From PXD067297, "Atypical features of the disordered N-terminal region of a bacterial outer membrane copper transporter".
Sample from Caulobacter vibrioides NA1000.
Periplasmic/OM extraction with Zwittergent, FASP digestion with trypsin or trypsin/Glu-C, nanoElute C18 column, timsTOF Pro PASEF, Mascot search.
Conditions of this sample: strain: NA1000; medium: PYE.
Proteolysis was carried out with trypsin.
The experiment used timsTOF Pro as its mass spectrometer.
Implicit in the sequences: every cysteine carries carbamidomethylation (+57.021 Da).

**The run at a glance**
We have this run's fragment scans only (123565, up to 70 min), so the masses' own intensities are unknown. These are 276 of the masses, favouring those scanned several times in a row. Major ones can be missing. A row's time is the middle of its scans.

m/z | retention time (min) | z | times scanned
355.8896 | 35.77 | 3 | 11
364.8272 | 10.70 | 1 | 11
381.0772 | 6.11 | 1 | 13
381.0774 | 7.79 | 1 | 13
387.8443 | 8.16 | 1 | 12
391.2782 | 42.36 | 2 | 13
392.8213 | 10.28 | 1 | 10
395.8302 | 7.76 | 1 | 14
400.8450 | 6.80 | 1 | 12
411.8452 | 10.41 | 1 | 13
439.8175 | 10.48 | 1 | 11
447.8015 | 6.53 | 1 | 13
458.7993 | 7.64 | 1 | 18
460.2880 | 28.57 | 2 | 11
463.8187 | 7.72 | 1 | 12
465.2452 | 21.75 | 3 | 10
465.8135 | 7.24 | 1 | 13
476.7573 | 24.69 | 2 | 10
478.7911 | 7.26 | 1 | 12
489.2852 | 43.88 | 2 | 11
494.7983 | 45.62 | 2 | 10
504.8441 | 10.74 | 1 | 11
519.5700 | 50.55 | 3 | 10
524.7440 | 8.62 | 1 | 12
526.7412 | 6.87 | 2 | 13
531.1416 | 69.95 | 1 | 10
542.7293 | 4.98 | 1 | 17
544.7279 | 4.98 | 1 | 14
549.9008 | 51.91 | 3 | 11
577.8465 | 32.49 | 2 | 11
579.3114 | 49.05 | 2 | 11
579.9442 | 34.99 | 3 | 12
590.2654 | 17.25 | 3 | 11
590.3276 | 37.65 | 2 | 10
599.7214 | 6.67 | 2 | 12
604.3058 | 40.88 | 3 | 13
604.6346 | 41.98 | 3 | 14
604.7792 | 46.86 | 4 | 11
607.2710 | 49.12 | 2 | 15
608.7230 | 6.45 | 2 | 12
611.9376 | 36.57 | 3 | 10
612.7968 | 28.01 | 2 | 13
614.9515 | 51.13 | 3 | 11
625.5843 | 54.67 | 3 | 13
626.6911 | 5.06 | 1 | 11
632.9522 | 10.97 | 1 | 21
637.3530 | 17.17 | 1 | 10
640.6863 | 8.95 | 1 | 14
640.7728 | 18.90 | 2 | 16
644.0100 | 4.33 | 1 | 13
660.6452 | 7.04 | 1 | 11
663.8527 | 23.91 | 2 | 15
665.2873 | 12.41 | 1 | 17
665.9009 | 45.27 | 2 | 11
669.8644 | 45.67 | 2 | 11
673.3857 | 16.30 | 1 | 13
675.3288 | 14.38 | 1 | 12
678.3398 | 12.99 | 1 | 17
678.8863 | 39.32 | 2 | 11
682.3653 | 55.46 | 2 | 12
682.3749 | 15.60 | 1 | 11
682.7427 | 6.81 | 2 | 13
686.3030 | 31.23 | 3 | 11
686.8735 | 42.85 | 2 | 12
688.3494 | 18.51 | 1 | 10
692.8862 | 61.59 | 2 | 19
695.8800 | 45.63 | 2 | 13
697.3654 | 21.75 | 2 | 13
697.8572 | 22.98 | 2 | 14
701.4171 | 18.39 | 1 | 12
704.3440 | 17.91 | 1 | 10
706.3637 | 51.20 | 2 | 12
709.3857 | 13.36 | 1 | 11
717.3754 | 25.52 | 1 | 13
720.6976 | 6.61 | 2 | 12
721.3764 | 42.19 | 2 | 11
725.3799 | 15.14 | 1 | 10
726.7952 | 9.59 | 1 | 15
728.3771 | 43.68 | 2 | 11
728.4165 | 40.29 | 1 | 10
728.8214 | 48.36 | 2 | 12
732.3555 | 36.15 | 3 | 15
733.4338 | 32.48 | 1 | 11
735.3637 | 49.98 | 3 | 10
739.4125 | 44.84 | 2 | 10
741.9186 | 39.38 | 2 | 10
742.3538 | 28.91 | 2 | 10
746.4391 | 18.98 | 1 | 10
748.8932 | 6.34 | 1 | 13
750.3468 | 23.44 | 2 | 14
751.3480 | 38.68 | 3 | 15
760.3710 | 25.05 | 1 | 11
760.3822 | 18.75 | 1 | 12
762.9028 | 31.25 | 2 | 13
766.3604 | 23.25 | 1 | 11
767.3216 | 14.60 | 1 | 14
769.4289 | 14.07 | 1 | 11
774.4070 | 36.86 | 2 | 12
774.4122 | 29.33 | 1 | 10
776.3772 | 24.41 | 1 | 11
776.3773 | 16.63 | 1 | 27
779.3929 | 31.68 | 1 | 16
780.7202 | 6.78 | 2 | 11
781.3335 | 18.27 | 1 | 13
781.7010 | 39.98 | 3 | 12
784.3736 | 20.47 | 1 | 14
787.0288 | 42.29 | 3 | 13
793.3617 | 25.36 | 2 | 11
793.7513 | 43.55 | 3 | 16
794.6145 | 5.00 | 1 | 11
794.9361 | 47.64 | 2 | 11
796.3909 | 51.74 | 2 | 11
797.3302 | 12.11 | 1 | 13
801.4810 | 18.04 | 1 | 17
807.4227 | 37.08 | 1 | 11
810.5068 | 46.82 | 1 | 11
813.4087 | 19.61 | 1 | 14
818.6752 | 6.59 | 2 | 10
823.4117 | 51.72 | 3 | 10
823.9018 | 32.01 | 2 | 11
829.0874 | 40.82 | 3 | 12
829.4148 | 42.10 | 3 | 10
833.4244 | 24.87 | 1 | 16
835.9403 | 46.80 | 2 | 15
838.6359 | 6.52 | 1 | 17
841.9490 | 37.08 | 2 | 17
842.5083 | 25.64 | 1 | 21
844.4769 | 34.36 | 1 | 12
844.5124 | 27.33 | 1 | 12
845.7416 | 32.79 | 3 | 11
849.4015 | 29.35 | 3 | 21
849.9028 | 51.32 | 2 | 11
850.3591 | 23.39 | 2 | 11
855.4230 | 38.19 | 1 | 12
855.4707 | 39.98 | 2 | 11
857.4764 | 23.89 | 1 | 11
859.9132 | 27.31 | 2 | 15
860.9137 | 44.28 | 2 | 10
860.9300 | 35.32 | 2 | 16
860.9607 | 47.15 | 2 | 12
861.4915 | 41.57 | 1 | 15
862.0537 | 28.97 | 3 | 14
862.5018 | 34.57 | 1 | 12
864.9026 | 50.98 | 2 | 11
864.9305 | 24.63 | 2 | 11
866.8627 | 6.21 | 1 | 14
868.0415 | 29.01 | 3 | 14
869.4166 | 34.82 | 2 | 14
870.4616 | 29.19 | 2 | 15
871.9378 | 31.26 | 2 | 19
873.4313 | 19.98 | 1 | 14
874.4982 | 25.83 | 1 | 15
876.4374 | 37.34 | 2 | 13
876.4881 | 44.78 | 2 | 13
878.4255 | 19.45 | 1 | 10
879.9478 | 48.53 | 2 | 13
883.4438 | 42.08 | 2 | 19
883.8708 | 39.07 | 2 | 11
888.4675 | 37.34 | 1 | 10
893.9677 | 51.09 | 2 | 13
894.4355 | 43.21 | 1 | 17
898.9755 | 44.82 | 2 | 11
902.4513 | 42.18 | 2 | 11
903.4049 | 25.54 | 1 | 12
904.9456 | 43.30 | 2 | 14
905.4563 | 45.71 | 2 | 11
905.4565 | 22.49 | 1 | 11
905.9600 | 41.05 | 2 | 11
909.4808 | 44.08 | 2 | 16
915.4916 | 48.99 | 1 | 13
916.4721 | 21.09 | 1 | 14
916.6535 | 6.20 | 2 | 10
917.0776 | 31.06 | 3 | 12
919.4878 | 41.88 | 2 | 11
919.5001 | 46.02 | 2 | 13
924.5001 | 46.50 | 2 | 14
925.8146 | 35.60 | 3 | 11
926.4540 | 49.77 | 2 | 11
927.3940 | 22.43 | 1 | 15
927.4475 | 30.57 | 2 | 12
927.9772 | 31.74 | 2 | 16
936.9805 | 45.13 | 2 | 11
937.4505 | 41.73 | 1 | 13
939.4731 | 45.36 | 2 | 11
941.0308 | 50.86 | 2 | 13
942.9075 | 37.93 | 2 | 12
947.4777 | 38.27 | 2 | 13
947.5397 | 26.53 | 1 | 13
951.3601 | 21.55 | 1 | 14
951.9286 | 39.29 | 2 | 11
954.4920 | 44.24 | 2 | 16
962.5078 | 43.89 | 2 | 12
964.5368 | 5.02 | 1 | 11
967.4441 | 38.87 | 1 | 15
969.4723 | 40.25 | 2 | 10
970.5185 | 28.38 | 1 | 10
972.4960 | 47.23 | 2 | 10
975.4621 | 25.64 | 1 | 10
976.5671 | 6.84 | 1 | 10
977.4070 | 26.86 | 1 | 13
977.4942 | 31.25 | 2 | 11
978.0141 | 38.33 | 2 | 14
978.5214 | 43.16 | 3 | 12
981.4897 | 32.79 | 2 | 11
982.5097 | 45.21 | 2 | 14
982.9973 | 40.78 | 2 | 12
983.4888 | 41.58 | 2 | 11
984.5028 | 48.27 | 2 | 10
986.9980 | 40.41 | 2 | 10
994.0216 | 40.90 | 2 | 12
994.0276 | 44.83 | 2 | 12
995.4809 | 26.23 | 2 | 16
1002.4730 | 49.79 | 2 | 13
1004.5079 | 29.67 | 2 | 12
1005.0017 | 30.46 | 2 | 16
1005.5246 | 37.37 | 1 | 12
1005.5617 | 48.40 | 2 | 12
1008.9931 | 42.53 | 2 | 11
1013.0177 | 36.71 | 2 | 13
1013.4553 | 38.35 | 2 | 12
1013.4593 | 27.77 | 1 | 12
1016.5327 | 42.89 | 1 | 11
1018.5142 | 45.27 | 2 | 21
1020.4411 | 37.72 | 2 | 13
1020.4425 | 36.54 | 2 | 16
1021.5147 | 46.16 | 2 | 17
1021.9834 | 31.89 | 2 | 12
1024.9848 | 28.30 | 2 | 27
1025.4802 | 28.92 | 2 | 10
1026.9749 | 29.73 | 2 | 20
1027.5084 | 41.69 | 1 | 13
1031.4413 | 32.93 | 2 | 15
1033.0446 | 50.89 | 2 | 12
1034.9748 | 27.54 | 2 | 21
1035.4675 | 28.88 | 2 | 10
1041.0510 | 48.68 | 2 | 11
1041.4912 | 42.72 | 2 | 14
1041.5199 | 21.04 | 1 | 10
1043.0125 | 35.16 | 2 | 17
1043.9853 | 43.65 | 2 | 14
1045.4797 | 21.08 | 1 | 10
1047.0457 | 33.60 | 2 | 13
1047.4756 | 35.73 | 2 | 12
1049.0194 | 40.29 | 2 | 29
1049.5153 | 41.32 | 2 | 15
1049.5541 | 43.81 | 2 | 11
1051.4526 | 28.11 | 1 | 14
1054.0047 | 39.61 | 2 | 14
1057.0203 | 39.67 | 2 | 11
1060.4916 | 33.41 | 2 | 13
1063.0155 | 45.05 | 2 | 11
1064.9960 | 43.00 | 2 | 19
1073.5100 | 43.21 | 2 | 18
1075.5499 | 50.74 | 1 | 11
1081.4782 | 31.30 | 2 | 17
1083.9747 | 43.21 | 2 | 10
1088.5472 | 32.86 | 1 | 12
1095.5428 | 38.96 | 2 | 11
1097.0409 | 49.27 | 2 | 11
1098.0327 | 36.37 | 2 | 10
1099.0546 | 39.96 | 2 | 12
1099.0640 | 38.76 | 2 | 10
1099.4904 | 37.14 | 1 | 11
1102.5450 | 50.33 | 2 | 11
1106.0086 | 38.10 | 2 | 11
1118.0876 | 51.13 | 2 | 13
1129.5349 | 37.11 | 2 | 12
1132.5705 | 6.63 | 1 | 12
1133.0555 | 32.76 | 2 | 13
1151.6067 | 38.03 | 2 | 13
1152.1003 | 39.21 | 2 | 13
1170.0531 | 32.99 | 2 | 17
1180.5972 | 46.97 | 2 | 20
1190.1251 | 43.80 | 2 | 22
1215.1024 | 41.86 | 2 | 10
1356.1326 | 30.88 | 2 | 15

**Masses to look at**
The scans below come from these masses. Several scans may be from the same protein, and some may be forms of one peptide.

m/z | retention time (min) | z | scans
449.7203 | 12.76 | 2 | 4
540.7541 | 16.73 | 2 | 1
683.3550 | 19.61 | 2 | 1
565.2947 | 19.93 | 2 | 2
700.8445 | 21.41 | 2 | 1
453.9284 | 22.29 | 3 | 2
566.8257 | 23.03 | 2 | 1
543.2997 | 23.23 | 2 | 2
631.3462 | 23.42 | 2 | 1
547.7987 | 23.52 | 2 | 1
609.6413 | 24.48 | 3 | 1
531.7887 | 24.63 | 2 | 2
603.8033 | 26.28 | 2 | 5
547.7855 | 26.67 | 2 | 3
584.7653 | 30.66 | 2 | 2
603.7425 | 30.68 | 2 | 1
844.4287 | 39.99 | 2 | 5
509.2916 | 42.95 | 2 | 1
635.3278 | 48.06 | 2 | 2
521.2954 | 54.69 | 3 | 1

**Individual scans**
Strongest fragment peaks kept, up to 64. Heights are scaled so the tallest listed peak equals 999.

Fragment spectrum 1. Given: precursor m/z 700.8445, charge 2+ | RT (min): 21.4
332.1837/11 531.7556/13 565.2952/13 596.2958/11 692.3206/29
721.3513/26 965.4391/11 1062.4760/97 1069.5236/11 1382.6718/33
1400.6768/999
Rank 1: [Gln->pyro-Glu]-QVKPEDNGFAQGK
Est. probability: 90%
Labelled peaks:
531.7556  y10++
565.2952  b5+
692.3206  precursor-NH3++
721.3513  y7+
965.4391  y9+
1062.4760  y10+
1400.6768  precursor+

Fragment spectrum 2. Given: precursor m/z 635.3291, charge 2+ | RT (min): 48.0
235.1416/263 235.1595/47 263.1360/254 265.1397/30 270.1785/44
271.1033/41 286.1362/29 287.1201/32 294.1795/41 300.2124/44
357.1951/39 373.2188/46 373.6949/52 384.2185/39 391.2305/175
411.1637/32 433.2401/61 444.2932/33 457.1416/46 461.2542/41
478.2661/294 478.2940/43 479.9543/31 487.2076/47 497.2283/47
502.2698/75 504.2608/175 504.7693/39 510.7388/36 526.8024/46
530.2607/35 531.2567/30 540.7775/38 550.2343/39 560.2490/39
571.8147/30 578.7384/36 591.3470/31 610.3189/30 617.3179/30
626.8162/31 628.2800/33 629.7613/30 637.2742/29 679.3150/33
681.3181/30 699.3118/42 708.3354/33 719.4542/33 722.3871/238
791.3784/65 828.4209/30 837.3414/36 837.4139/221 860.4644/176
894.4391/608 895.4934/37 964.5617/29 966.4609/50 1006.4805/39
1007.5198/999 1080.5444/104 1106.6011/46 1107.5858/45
Rank 1: YVIGDMISPFK
Est. probability: 99%
Labelled peaks:
235.1416  a2+
263.1360  b2+
270.1785  internal VIG
286.1362  internal IGD
294.1795  y2+
373.2188  y3-H2O+
391.2305  y3+
433.2401  b4+
478.2661  y4+
504.2608  y9++
530.2607  b5-H2O+
591.3470  y5+
626.8162  precursor-NH3++
679.3150  b6+
722.3871  y6+
837.4139  y7+
894.4391  y8+
1007.5198  y9+
1106.6011  y10+

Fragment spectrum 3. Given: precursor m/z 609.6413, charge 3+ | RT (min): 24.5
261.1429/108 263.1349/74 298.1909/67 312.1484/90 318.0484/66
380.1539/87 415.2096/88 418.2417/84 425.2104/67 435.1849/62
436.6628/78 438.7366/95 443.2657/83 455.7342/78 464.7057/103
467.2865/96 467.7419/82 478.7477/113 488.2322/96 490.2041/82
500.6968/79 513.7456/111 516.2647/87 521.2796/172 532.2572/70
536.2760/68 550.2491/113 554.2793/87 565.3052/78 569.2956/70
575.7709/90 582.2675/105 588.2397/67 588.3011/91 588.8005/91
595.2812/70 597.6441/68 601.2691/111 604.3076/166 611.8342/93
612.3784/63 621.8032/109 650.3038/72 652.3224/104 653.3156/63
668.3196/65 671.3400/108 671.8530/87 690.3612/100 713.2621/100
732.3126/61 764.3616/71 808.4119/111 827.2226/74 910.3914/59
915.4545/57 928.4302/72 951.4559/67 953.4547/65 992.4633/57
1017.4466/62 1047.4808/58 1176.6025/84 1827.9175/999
Rank 1: HGVQVMIEGPGHVAMHK
Est. probability: 90%
Labelled peaks:
261.1429  b5++
415.2096  y3+
521.2796  b5+
588.3011  y11++
588.8005  y11++ isotope
621.8032  b12++
652.3224  b6+
671.3400  b13++
808.4119  y15-NH3++
951.4559  b9+

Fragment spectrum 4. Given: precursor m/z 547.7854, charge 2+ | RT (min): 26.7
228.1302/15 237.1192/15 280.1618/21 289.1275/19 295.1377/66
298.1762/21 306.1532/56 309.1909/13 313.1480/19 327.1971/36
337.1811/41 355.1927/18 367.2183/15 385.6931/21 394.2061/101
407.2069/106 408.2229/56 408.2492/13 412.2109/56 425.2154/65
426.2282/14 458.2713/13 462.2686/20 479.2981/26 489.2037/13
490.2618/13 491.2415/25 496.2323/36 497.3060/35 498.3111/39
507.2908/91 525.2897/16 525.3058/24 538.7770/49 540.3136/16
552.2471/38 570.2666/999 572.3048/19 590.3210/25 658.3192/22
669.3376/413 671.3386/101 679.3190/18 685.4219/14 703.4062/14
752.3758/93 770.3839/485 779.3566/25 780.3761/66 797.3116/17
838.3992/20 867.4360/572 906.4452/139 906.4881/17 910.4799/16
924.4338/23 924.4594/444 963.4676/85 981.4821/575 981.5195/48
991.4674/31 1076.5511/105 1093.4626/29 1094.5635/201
Rank 1: LGGPTVYTMR
Est. probability: 99%
Labelled peaks:
228.1302  b3+
289.1275  y2-NH3+
298.1762  internal PTV
313.1480  internal GGPT
385.6931  y6++
407.2069  y3+
408.2229  b5-H2O+
425.2154  y7-H2O++
426.2282  b5+
491.2415  y9++
497.3060  a6+
507.2908  b6-H2O+
525.3058  b6+
538.7770  precursor-H2O++
570.2666  y4+
669.3376  y5+
752.3758  y6-H2O+
770.3839  y6+
867.4360  y7+
906.4452  y8-H2O+
924.4594  y8+
963.4676  y9-H2O+
981.4821  y9+
1094.5635  precursor+

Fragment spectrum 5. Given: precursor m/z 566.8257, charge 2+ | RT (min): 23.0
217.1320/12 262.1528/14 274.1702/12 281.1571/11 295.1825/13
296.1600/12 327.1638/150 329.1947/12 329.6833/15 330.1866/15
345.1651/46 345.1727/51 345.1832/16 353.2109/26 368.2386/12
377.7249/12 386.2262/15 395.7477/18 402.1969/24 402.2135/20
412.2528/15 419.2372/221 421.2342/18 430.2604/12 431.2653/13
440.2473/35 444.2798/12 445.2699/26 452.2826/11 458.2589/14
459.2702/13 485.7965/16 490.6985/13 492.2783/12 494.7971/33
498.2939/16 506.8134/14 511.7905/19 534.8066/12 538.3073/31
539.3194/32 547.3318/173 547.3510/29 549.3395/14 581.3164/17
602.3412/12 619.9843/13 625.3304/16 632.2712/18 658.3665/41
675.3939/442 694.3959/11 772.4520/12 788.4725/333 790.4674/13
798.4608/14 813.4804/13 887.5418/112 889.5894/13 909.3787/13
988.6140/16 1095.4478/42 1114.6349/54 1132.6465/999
Rank 1: GSTVLQKPFR
Est. probability: 99%
Labelled peaks:
327.1638  b4-H2O+
329.6833  y5-NH3++
345.1727  b4+
386.2262  y6-NH3++
402.2135  y3-NH3+
419.2372  y3+
430.2604  a5+
440.2473  b5-H2O+
444.2798  y7++
458.2589  b5+
485.7965  y8-H2O++
494.7971  y8++
538.3073  y9++
547.3318  y4+
658.3665  y5-NH3+
675.3939  y5+
788.4725  y6+
887.5418  y7+
1132.6465  precursor+

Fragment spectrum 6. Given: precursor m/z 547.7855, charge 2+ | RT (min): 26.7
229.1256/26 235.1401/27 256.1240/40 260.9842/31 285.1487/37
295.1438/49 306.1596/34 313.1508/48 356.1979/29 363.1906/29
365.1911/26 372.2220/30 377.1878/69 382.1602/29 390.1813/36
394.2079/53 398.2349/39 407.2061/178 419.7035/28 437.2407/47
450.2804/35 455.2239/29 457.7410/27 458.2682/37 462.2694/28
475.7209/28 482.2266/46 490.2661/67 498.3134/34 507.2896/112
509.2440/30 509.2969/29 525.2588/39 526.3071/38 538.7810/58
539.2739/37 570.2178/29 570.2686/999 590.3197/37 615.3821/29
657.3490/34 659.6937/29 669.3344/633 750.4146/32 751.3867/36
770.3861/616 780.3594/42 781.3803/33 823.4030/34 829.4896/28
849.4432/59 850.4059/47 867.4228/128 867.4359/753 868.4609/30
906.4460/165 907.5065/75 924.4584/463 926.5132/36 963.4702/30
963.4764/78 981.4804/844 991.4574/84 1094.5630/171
Same precursor as scan 4 and at about the same time. Recurring here: that scan's y3+, y4+, y5+, y6+, y7+, y8+ and y9+.
Rank 1: LGGPTVYTMR
Est. probability: 99%
Labelled peaks:
306.1596  y2+
313.1508  internal GGPT
390.1813  y3-NH3+
407.2061  y3+
507.2896  b6-H2O+
538.7810  precursor-H2O++
539.2739  precursor-NH3++
570.2686  y4+
669.3344  y5+
770.3861  y6+
850.4059  y7-NH3+
867.4359  y7+
906.4460  y8-H2O+
924.4584  y8+
963.4702  y9-H2O+
981.4804  y9+
1094.5630  precursor+

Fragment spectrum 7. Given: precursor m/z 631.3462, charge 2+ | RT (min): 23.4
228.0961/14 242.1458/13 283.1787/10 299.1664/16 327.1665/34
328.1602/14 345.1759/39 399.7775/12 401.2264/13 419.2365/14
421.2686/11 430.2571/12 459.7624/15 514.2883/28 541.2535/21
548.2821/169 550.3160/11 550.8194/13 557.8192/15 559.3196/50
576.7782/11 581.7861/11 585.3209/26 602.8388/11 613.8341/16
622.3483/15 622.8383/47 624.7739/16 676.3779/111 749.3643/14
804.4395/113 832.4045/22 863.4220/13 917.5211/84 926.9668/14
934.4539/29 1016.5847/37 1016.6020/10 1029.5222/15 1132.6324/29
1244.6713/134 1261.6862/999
Against scan 5, the neutral mass is about 129.04 Da heavier. The peaks in common include that scan's b4+. Moved by the same mass: scan 5's y3+ to 548.2821 (y4+ here), y4+ to 676.3779 (y5+ here), y5+ to 804.4395 (y6+ here), y6+ to 917.5211 (y7+ here), y7+ to 1016.5847 (y8+ here).
Rank 1: GSTVLQKPFRE
Est. probability: 99%
Labelled peaks:
228.0961  b3-H2O+
327.1665  b4-H2O+
345.1759  b4+
401.2264  internal PFR
548.2821  y4+
550.3160  y9-H2O++
550.8194  y9-H2O++ isotope
557.8192  b10++
559.3196  y9++
602.8388  y10++
622.3483  precursor-H2O++
622.8383  precursor-NH3++
676.3779  y5+
804.4395  y6+
917.5211  y7+
1016.5847  y8+
1261.6862  precursor+

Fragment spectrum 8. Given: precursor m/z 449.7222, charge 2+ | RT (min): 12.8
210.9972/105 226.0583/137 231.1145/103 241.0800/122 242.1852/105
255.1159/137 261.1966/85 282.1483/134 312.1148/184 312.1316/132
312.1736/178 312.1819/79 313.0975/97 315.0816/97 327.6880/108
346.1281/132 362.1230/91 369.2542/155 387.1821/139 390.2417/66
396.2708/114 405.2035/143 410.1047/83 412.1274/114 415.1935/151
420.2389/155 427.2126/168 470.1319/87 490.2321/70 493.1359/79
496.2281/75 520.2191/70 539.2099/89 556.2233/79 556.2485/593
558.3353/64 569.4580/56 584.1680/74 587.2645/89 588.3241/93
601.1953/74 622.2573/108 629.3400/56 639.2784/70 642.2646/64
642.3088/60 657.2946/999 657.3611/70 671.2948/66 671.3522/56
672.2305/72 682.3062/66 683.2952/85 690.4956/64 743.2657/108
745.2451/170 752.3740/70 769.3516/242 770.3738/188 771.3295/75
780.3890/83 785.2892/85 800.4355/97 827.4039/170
Rank 1: AGLTEDHR
Est. probability: 99%
Labelled peaks:
312.1819  y2+
346.1281  internal TED
405.2035  y7-H2O++
427.2126  y3+
556.2485  y4+
587.2645  b6+
639.2784  y5-H2O+
657.2946  y5+
752.3740  y6-H2O+
770.3738  y6+
827.4039  y7+

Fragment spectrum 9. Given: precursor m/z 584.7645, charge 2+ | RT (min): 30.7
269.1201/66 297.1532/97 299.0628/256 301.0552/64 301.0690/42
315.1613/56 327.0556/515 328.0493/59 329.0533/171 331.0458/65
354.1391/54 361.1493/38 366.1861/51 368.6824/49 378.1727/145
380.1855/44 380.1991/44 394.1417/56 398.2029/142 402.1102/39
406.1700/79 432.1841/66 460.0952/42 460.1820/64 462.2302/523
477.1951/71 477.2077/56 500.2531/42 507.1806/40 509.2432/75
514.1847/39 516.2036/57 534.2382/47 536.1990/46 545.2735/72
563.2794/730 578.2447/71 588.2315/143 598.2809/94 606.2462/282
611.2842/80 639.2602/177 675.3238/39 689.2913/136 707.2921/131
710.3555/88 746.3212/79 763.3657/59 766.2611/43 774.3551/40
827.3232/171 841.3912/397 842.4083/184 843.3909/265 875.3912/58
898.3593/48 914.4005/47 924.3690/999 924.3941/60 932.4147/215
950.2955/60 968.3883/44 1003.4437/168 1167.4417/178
Rank 1: GGQYAETPAGAF
Est. probability: 99%
Labelled peaks:
297.1532  internal PAGA
378.1727  a4+
406.1700  b4+
460.1820  b5-NH3+
462.2302  y5+
477.2077  b5+
545.2735  y6-H2O+
563.2794  y6+
588.2315  b6-H2O+
606.2462  b6+
689.2913  b7-H2O+
707.2921  b7+
763.3657  y8+
875.3912  b9+
914.4005  b10-H2O+
932.4147  b10+
1003.4437  b11+

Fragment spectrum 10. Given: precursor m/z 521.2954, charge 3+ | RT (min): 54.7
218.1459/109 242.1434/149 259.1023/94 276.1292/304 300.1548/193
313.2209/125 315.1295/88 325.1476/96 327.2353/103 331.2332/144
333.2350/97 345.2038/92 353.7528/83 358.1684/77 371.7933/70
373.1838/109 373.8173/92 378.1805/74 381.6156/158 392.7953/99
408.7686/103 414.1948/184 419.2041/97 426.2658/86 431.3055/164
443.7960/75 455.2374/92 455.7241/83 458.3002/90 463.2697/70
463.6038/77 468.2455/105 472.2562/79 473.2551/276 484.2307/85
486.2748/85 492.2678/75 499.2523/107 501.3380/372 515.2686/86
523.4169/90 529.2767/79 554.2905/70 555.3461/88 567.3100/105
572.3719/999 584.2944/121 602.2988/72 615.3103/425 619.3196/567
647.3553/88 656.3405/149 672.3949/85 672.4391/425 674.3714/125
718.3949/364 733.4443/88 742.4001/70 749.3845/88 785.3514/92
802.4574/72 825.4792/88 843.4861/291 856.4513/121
Rank 1: FQPVFVGDVAAVIAK isolated at M+1
Est. probability: 99%
Labelled peaks:
218.1459  y2+
259.1023  b2-NH3+
276.1292  b2+
313.2209  y3-H2O+
331.2332  y3+
373.1838  b3+
455.2374  b4-NH3+
463.2697  y10-NH3++
472.2562  b4+
501.3380  y5+
555.3461  y6-NH3+
572.3719  y6+
602.2988  b5-NH3+
615.3103  internal PVFVGD
619.3196  b5+
718.3949  b6+
825.4792  y9-H2O+
843.4861  y9+

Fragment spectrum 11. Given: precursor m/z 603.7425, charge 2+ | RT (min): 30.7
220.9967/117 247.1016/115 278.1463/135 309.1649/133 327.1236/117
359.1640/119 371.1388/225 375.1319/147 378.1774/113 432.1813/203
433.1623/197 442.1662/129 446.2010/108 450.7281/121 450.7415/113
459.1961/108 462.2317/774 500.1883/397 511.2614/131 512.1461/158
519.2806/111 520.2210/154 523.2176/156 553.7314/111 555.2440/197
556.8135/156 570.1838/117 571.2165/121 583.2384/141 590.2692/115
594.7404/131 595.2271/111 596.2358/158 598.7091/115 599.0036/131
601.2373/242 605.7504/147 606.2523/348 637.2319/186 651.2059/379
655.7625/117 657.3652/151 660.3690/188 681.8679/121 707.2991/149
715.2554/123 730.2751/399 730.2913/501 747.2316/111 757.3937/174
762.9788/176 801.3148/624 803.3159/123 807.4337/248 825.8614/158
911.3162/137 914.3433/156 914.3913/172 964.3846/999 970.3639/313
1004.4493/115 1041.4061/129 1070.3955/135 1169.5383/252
Rank 1: unassigned

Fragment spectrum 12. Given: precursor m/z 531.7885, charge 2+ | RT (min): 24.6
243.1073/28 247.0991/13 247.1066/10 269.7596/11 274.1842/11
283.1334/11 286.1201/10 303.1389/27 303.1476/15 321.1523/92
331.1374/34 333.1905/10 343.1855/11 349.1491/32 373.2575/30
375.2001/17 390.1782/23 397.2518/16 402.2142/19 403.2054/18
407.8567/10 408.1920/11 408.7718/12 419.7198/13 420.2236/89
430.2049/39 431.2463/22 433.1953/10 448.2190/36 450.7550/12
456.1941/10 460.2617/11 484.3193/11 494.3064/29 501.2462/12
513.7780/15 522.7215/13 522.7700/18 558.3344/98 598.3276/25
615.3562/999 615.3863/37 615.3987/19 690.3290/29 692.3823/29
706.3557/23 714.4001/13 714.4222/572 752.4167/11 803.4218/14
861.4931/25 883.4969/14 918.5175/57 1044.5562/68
Rank 1: GSGFVGGQVVR
Est. probability: 99%
Labelled peaks:
243.1073  internal GGQ
274.1842  y2+
321.1523  a4+
331.1374  b4-H2O+
349.1491  b4+
373.2575  y3+
420.2236  a5+
430.2049  b5-H2O+
431.2463  y8++
448.2190  b5+
558.3344  y5+
598.3276  y6-NH3+
615.3562  y6+
690.3290  b8+
714.4222  y7+
861.4931  y8+
918.5175  y9+

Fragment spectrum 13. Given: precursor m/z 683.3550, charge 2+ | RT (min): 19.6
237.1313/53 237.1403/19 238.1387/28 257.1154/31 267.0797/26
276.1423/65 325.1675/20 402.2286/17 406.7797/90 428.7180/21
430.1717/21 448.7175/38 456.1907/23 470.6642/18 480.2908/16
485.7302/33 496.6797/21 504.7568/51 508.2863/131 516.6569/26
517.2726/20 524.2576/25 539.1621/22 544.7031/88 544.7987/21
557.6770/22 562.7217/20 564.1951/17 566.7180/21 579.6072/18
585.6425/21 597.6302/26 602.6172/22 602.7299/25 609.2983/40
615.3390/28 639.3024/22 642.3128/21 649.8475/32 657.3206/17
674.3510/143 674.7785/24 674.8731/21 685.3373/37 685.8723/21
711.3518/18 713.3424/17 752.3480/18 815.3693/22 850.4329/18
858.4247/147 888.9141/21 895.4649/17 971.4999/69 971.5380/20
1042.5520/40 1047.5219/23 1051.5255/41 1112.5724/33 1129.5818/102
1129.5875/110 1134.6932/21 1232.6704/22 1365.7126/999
Rank 1: HVSAIGADVNSPAK
Est. probability: 99%
Labelled peaks:
237.1313  b2+
402.2286  y4+
480.2908  a5+
508.2863  b5+
615.3390  y6+
674.3510  precursor-H2O++
713.3424  y7-NH3+
850.4329  b9+
858.4247  y9+
971.4999  y10+
1042.5520  y11+
1051.5255  b11+
1112.5724  y12-NH3+
1129.5875  y12+

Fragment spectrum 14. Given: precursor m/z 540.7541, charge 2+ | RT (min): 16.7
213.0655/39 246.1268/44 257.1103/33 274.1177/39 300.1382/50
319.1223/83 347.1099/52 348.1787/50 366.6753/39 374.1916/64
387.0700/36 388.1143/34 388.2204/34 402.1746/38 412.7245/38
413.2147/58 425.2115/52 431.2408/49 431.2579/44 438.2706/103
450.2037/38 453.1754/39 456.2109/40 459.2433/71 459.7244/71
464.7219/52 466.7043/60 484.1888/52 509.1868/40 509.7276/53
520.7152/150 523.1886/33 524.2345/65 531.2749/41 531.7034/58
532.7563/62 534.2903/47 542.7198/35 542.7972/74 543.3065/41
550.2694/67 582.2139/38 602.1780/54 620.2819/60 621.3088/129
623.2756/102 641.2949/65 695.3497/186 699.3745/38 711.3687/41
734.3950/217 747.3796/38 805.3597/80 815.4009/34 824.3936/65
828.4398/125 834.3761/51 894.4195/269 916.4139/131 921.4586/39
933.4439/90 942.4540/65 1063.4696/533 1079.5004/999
Rank 1: WCLAHHKE
Est. probability: 99%
Labelled peaks:
319.1223  a2+
413.2147  y3+
459.2433  internal LAHH
550.2694  y4+
621.3088  y5+
734.3950  y6+
805.3597  b6+
894.4195  y7+
916.4139  b7-NH3+
933.4439  b7+

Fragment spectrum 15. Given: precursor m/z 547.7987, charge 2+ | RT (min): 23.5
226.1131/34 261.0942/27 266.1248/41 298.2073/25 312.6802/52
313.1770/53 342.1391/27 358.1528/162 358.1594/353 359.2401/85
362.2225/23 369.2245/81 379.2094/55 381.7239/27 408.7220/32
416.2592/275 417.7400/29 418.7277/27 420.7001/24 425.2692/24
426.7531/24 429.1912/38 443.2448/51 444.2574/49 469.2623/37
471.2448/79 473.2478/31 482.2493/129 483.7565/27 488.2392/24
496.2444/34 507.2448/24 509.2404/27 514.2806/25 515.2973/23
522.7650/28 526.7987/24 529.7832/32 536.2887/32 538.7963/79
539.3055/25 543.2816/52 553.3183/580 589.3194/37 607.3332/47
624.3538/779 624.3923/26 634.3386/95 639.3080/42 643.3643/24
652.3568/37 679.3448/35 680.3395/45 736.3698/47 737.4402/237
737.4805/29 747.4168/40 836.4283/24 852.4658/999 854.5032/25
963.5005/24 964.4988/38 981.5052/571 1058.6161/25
Rank 1: IEDIAHGLAR
Est. probability: 99%
Labelled peaks:
266.1248  internal AHG
312.6802  y6++
358.1594  b3+
359.2401  y3+
369.2245  y7++
379.2094  internal IAHG
416.2592  y4+
417.7400  y8-H2O++
471.2448  b4+
482.2493  y9-H2O++
536.2887  y5-NH3+
538.7963  precursor-H2O++
553.3183  y5+
607.3332  y6-NH3+
624.3538  y6+
679.3448  b6+
736.3698  b7+
737.4402  y7+
852.4658  y8+
963.5005  y9-H2O+
964.4988  y9-NH3+
981.5052  y9+

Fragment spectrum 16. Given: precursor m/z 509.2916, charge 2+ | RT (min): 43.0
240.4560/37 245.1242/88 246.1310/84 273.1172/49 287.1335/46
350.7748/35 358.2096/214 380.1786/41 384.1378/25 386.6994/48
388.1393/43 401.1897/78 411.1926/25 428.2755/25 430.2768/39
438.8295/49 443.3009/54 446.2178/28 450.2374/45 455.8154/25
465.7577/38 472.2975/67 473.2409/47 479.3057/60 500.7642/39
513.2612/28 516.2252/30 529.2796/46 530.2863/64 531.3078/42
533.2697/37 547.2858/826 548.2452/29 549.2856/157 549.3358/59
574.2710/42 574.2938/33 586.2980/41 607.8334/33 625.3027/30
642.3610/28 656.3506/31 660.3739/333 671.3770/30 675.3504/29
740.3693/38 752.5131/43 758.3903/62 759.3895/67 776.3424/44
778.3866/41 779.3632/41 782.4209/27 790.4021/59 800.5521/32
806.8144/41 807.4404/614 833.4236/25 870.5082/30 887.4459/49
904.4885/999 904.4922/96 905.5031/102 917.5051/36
Rank 1: LPFIPMTAK
Est. probability: 99%
Labelled peaks:
358.2096  b3+
450.2374  y4+
529.2796  y5-H2O+
547.2858  y5+
642.3610  y6-H2O+
660.3739  y6+
782.4209  b7-H2O+
790.4021  y7-NH3+
807.4404  y7+
904.4922  y8+
905.5031  y8+ isotope

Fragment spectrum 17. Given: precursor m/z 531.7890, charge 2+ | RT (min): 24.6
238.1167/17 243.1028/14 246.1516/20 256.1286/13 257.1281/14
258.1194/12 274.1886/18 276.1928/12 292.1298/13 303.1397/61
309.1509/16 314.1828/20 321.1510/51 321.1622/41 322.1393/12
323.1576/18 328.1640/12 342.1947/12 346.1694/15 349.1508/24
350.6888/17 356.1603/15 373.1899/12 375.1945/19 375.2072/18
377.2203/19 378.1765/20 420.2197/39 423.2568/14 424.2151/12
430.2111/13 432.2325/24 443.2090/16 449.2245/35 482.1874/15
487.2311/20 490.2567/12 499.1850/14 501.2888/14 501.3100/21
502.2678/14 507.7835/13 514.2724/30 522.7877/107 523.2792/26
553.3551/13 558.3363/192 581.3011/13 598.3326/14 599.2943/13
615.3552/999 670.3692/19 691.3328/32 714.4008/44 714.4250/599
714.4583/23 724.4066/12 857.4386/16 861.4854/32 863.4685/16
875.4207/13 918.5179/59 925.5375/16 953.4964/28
Same precursor as scan 12 and at about the same time. The peaks in common include scan 12's b4+, y2+, y5+, y6+, y7+, y8+ and y9+.
Rank 1: GSGFVGGQVVR
Est. probability: 99%
Labelled peaks:
274.1886  y2+
292.1298  internal SGF
349.1508  b4+
430.2111  b5-H2O+
487.2311  b6-H2O+
501.3100  y4+
522.7877  precursor-H2O++
523.2792  precursor-NH3++
558.3363  y5+
598.3326  y6-NH3+
615.3552  y6+
714.4250  y7+
861.4854  y8+
918.5179  y9+

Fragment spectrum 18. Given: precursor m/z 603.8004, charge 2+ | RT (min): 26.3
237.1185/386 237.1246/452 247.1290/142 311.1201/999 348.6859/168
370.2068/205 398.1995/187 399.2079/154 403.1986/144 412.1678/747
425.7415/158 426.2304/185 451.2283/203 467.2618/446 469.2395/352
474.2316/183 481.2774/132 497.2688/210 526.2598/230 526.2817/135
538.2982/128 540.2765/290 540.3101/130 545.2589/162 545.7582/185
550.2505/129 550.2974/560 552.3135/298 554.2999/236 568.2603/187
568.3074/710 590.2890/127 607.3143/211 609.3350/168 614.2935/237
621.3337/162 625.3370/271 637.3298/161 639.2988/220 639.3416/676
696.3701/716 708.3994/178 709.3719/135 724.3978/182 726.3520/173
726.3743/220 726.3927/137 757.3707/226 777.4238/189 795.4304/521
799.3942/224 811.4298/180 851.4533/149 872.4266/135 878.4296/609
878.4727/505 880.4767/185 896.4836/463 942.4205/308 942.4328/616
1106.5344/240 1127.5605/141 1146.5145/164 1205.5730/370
Rank 1: AVASPAAAGVTYE
Est. probability: 99%
Labelled peaks:
311.1201  y2+
412.1678  y3+
426.2304  b5+
467.2618  internal PAAAGV
497.2688  b6+
540.3101  a7+
550.2505  y5-H2O+
550.2974  b7-H2O+
568.2603  y5+
568.3074  b7+
621.3337  b8-H2O+
639.2988  y6+
639.3416  b8+
696.3701  b9+
777.4238  b10-H2O+
795.4304  b10+
878.4296  y9+
878.4727  b11-H2O+
896.4836  b11+

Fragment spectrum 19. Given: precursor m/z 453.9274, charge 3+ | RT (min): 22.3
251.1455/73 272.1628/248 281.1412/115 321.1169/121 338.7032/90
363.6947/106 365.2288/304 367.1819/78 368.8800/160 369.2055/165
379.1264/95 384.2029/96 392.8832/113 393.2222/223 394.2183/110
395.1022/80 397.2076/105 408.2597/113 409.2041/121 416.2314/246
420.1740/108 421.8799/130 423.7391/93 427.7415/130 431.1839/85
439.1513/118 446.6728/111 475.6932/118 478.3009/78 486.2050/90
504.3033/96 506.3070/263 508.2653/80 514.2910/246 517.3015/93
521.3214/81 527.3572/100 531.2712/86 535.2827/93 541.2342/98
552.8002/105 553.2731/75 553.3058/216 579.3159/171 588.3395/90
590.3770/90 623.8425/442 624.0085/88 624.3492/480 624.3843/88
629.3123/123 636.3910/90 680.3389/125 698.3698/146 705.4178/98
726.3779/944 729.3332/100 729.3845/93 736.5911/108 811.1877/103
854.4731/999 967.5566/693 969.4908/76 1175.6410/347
Rank 1: IAAHIKPDLEPR
Est. probability: 99%
Labelled peaks:
363.6947  y6++
365.2288  a4+
393.2222  b4+
416.2314  y11+++
423.7391  b8++
427.7415  y7++
506.3070  b5+
514.2910  y4+
579.3159  y10-H2O++
588.3395  y10++
623.8425  y11++
624.3492  y11++ isotope
726.3779  y6+
854.4731  y7+
967.5566  y8+
1175.6410  y10+

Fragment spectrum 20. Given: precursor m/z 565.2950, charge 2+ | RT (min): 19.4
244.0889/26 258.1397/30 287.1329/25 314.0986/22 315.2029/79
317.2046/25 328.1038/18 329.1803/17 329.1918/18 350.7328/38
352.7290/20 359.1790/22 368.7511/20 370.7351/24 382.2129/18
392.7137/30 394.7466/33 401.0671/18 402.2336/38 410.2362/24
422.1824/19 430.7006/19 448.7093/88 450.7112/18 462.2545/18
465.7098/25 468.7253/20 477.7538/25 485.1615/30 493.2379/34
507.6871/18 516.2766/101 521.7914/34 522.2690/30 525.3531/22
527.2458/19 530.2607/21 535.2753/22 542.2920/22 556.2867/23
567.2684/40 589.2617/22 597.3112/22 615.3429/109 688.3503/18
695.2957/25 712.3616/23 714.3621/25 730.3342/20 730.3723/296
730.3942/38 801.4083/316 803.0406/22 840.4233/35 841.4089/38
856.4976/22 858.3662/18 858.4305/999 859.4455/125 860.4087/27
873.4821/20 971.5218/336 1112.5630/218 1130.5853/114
Against scan 13, the neutral mass is about 236.12 Da lighter. The peaks in common include that scan's y4+, y6+, y9+ and y10+.
Rank 1: SAIGADVNSPAK
Est. probability: 99%
Labelled peaks:
315.2029  y3+
329.1803  b4+
402.2336  y4+
516.2766  y5+
556.2867  precursor-H2O++
615.3429  y6+
712.3616  y7-H2O+
730.3723  y7+
801.4083  y8+
840.4233  y9-H2O+
841.4089  y9-NH3+
858.4305  y9+
971.5218  y10+

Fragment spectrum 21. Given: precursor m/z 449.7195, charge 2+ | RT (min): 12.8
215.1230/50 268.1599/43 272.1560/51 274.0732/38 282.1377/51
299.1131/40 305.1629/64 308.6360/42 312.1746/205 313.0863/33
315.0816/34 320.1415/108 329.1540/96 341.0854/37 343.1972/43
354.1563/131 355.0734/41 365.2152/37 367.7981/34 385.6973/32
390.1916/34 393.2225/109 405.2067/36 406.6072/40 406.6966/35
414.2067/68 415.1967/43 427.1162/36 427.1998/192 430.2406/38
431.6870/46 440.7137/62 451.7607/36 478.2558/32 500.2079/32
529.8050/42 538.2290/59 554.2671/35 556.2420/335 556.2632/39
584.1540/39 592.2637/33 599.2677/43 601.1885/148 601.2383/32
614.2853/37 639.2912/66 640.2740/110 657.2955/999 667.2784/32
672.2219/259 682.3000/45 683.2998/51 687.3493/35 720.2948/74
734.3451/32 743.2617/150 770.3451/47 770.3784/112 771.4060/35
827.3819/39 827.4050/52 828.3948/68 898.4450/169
The same precursor as scan 8 and at about the same time. Shared peaks include that scan's y2+, y4+, y5+, y6+ and y7+.
Rank 1: AGLTEDHR
Est. probability: 99%
Labelled peaks:
312.1746  y2+
320.1415  y5-H2O++
329.1540  y5++
343.1972  b4+
385.6973  y6++
405.2067  y7-H2O++
414.2067  y7++
427.1998  y3+
440.7137  precursor-H2O++
538.2290  y4-H2O+
556.2420  y4+
639.2912  y5-H2O+
640.2740  y5-NH3+
657.2955  y5+
770.3784  y6+
827.4050  y7+

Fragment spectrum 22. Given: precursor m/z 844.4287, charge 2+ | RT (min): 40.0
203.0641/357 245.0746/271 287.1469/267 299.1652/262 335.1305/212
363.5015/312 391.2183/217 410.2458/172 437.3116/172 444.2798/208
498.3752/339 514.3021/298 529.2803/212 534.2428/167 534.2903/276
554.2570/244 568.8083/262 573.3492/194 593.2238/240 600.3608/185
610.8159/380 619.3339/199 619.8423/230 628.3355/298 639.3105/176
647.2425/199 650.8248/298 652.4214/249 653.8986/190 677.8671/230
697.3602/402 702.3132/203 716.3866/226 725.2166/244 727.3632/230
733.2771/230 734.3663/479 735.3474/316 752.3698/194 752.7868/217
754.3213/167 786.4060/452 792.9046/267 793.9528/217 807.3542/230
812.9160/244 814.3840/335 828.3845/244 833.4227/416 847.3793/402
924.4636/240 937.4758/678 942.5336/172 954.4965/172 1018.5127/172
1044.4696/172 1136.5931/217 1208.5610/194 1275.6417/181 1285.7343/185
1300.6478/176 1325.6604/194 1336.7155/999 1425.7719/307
Rank 1: INANIGNSAVLSTVADE
Est. probability: 60%
Labelled peaks:
245.0746  y2-H2O+
534.2428  y5+
697.3602  b7+
734.3663  y7+
833.4227  y8+
937.4758  b10-NH3+
954.4965  b10+
1136.5931  b12-H2O+
1275.6417  y13+
1336.7155  b14-H2O+
1425.7719  b15+

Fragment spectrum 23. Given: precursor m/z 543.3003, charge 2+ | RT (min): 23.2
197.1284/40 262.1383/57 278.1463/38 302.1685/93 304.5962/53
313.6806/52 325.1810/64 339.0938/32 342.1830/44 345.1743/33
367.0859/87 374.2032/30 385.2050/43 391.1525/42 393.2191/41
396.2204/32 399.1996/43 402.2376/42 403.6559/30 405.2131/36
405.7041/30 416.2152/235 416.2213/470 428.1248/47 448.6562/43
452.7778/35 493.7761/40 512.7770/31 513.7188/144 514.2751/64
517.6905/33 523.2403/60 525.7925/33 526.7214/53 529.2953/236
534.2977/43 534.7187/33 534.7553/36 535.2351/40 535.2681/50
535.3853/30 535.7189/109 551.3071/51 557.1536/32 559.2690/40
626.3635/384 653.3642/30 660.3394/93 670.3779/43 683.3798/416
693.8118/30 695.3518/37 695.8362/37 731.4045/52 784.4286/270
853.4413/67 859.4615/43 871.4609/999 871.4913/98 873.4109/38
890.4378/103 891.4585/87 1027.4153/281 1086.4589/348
Rank 1: TISTGPIPGSR
Est. probability: 99%
Labelled peaks:
197.1284  b2-H2O+
302.1685  b3+
313.6806  y6++
385.2050  b4-H2O+
399.1996  y4-NH3+
416.2213  y4+
534.2977  precursor-H2O++
626.3635  y6+
670.3779  b7+
683.3798  y7+
784.4286  y8+
853.4413  y9-H2O+
871.4609  y9+

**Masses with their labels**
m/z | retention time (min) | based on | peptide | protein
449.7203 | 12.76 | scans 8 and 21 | AGLTEDHR | mrrA
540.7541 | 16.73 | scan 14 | WCLAHHKE | thiC
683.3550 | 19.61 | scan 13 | HVSAIGADVNSPAK | NADH-ubiquinone oxidoreductase subunit (A0A0H3CCA7)
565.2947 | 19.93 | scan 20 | SAIGADVNSPAK | NADH-ubiquinone oxidoreductase subunit (A0A0H3CCA7)
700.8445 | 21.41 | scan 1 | [Gln->pyro-Glu]-QVKPEDNGFAQGK | thiC
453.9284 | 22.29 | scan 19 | IAAHIKPDLEPR | HD family metal-dependent phosphohydrolase (A0A0H3ICY6)
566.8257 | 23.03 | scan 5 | GSTVLQKPFR | mrrA
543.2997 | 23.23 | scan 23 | TISTGPIPGSR | thiC
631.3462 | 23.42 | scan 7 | GSTVLQKPFRE | mrrA
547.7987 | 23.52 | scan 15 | IEDIAHGLAR | HD family metal-dependent phosphohydrolase (A0A0H3ICY6)
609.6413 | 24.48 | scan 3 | HGVQVMIEGPGHVAMHK | thiC
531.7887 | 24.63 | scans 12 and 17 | GSGFVGGQVVR | NADH-ubiquinone oxidoreductase subunit (A0A0H3CCA7)
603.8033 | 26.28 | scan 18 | AVASPAAAGVTYE | NADH-ubiquinone oxidoreductase subunit (A0A0H3CCA7)
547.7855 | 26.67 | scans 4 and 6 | LGGPTVYTMR | NADH-ubiquinone oxidoreductase subunit (A0A0H3CCA7)
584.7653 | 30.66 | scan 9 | GGQYAETPAGAF | NADH-ubiquinone oxidoreductase subunit (A0A0H3CCA7)
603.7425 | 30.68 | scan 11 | no label | -
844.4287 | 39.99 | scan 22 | INANIGNSAVLSTVADE (uncertain) | thiC, if the peptide is right
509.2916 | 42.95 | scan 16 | LPFIPMTAK | thiC
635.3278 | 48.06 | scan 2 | YVIGDMISPFK | HD family metal-dependent phosphohydrolase (A0A0H3ICY6)
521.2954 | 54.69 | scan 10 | FQPVFVGDVAAVIAK isolated at M+1 | NADH-ubiquinone oxidoreductase subunit (A0A0H3CCA7)

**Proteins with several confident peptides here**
- Scans 1, 3, 14, 16 and 23: 5 peptides of Phosphomethylpyrimidine synthase (thiC, B8GX84). These scans cover residues 13-23, 97-109, 318-326, 342-349 and 406-422 of its 612 residues. Scan 22 may belong here too.
- Scans 2, 15 and 19: 3 peptides of HD family metal-dependent phosphohydrolase (CCNA_03892, A0A0H3ICY6). These scans cover residues 35-44, 70-81 and 94-104 of its 214 residues.
- Scans 4, 6, 9, 10, 12, 13, 17, 18 and 20: 7 peptides of NADH-ubiquinone oxidoreductase subunit (CCNA_03718, A0A0H3CCA7). These scans cover residues 10-20, 114-127, 184-221 and 308-319 of its 319 residues.
- Scans 5, 7, 8 and 21: 3 peptides of Single domain receiver protein MrrA (mrrA, A0A0H3CCE3). These scans cover residues 89-107 of its 122 residues.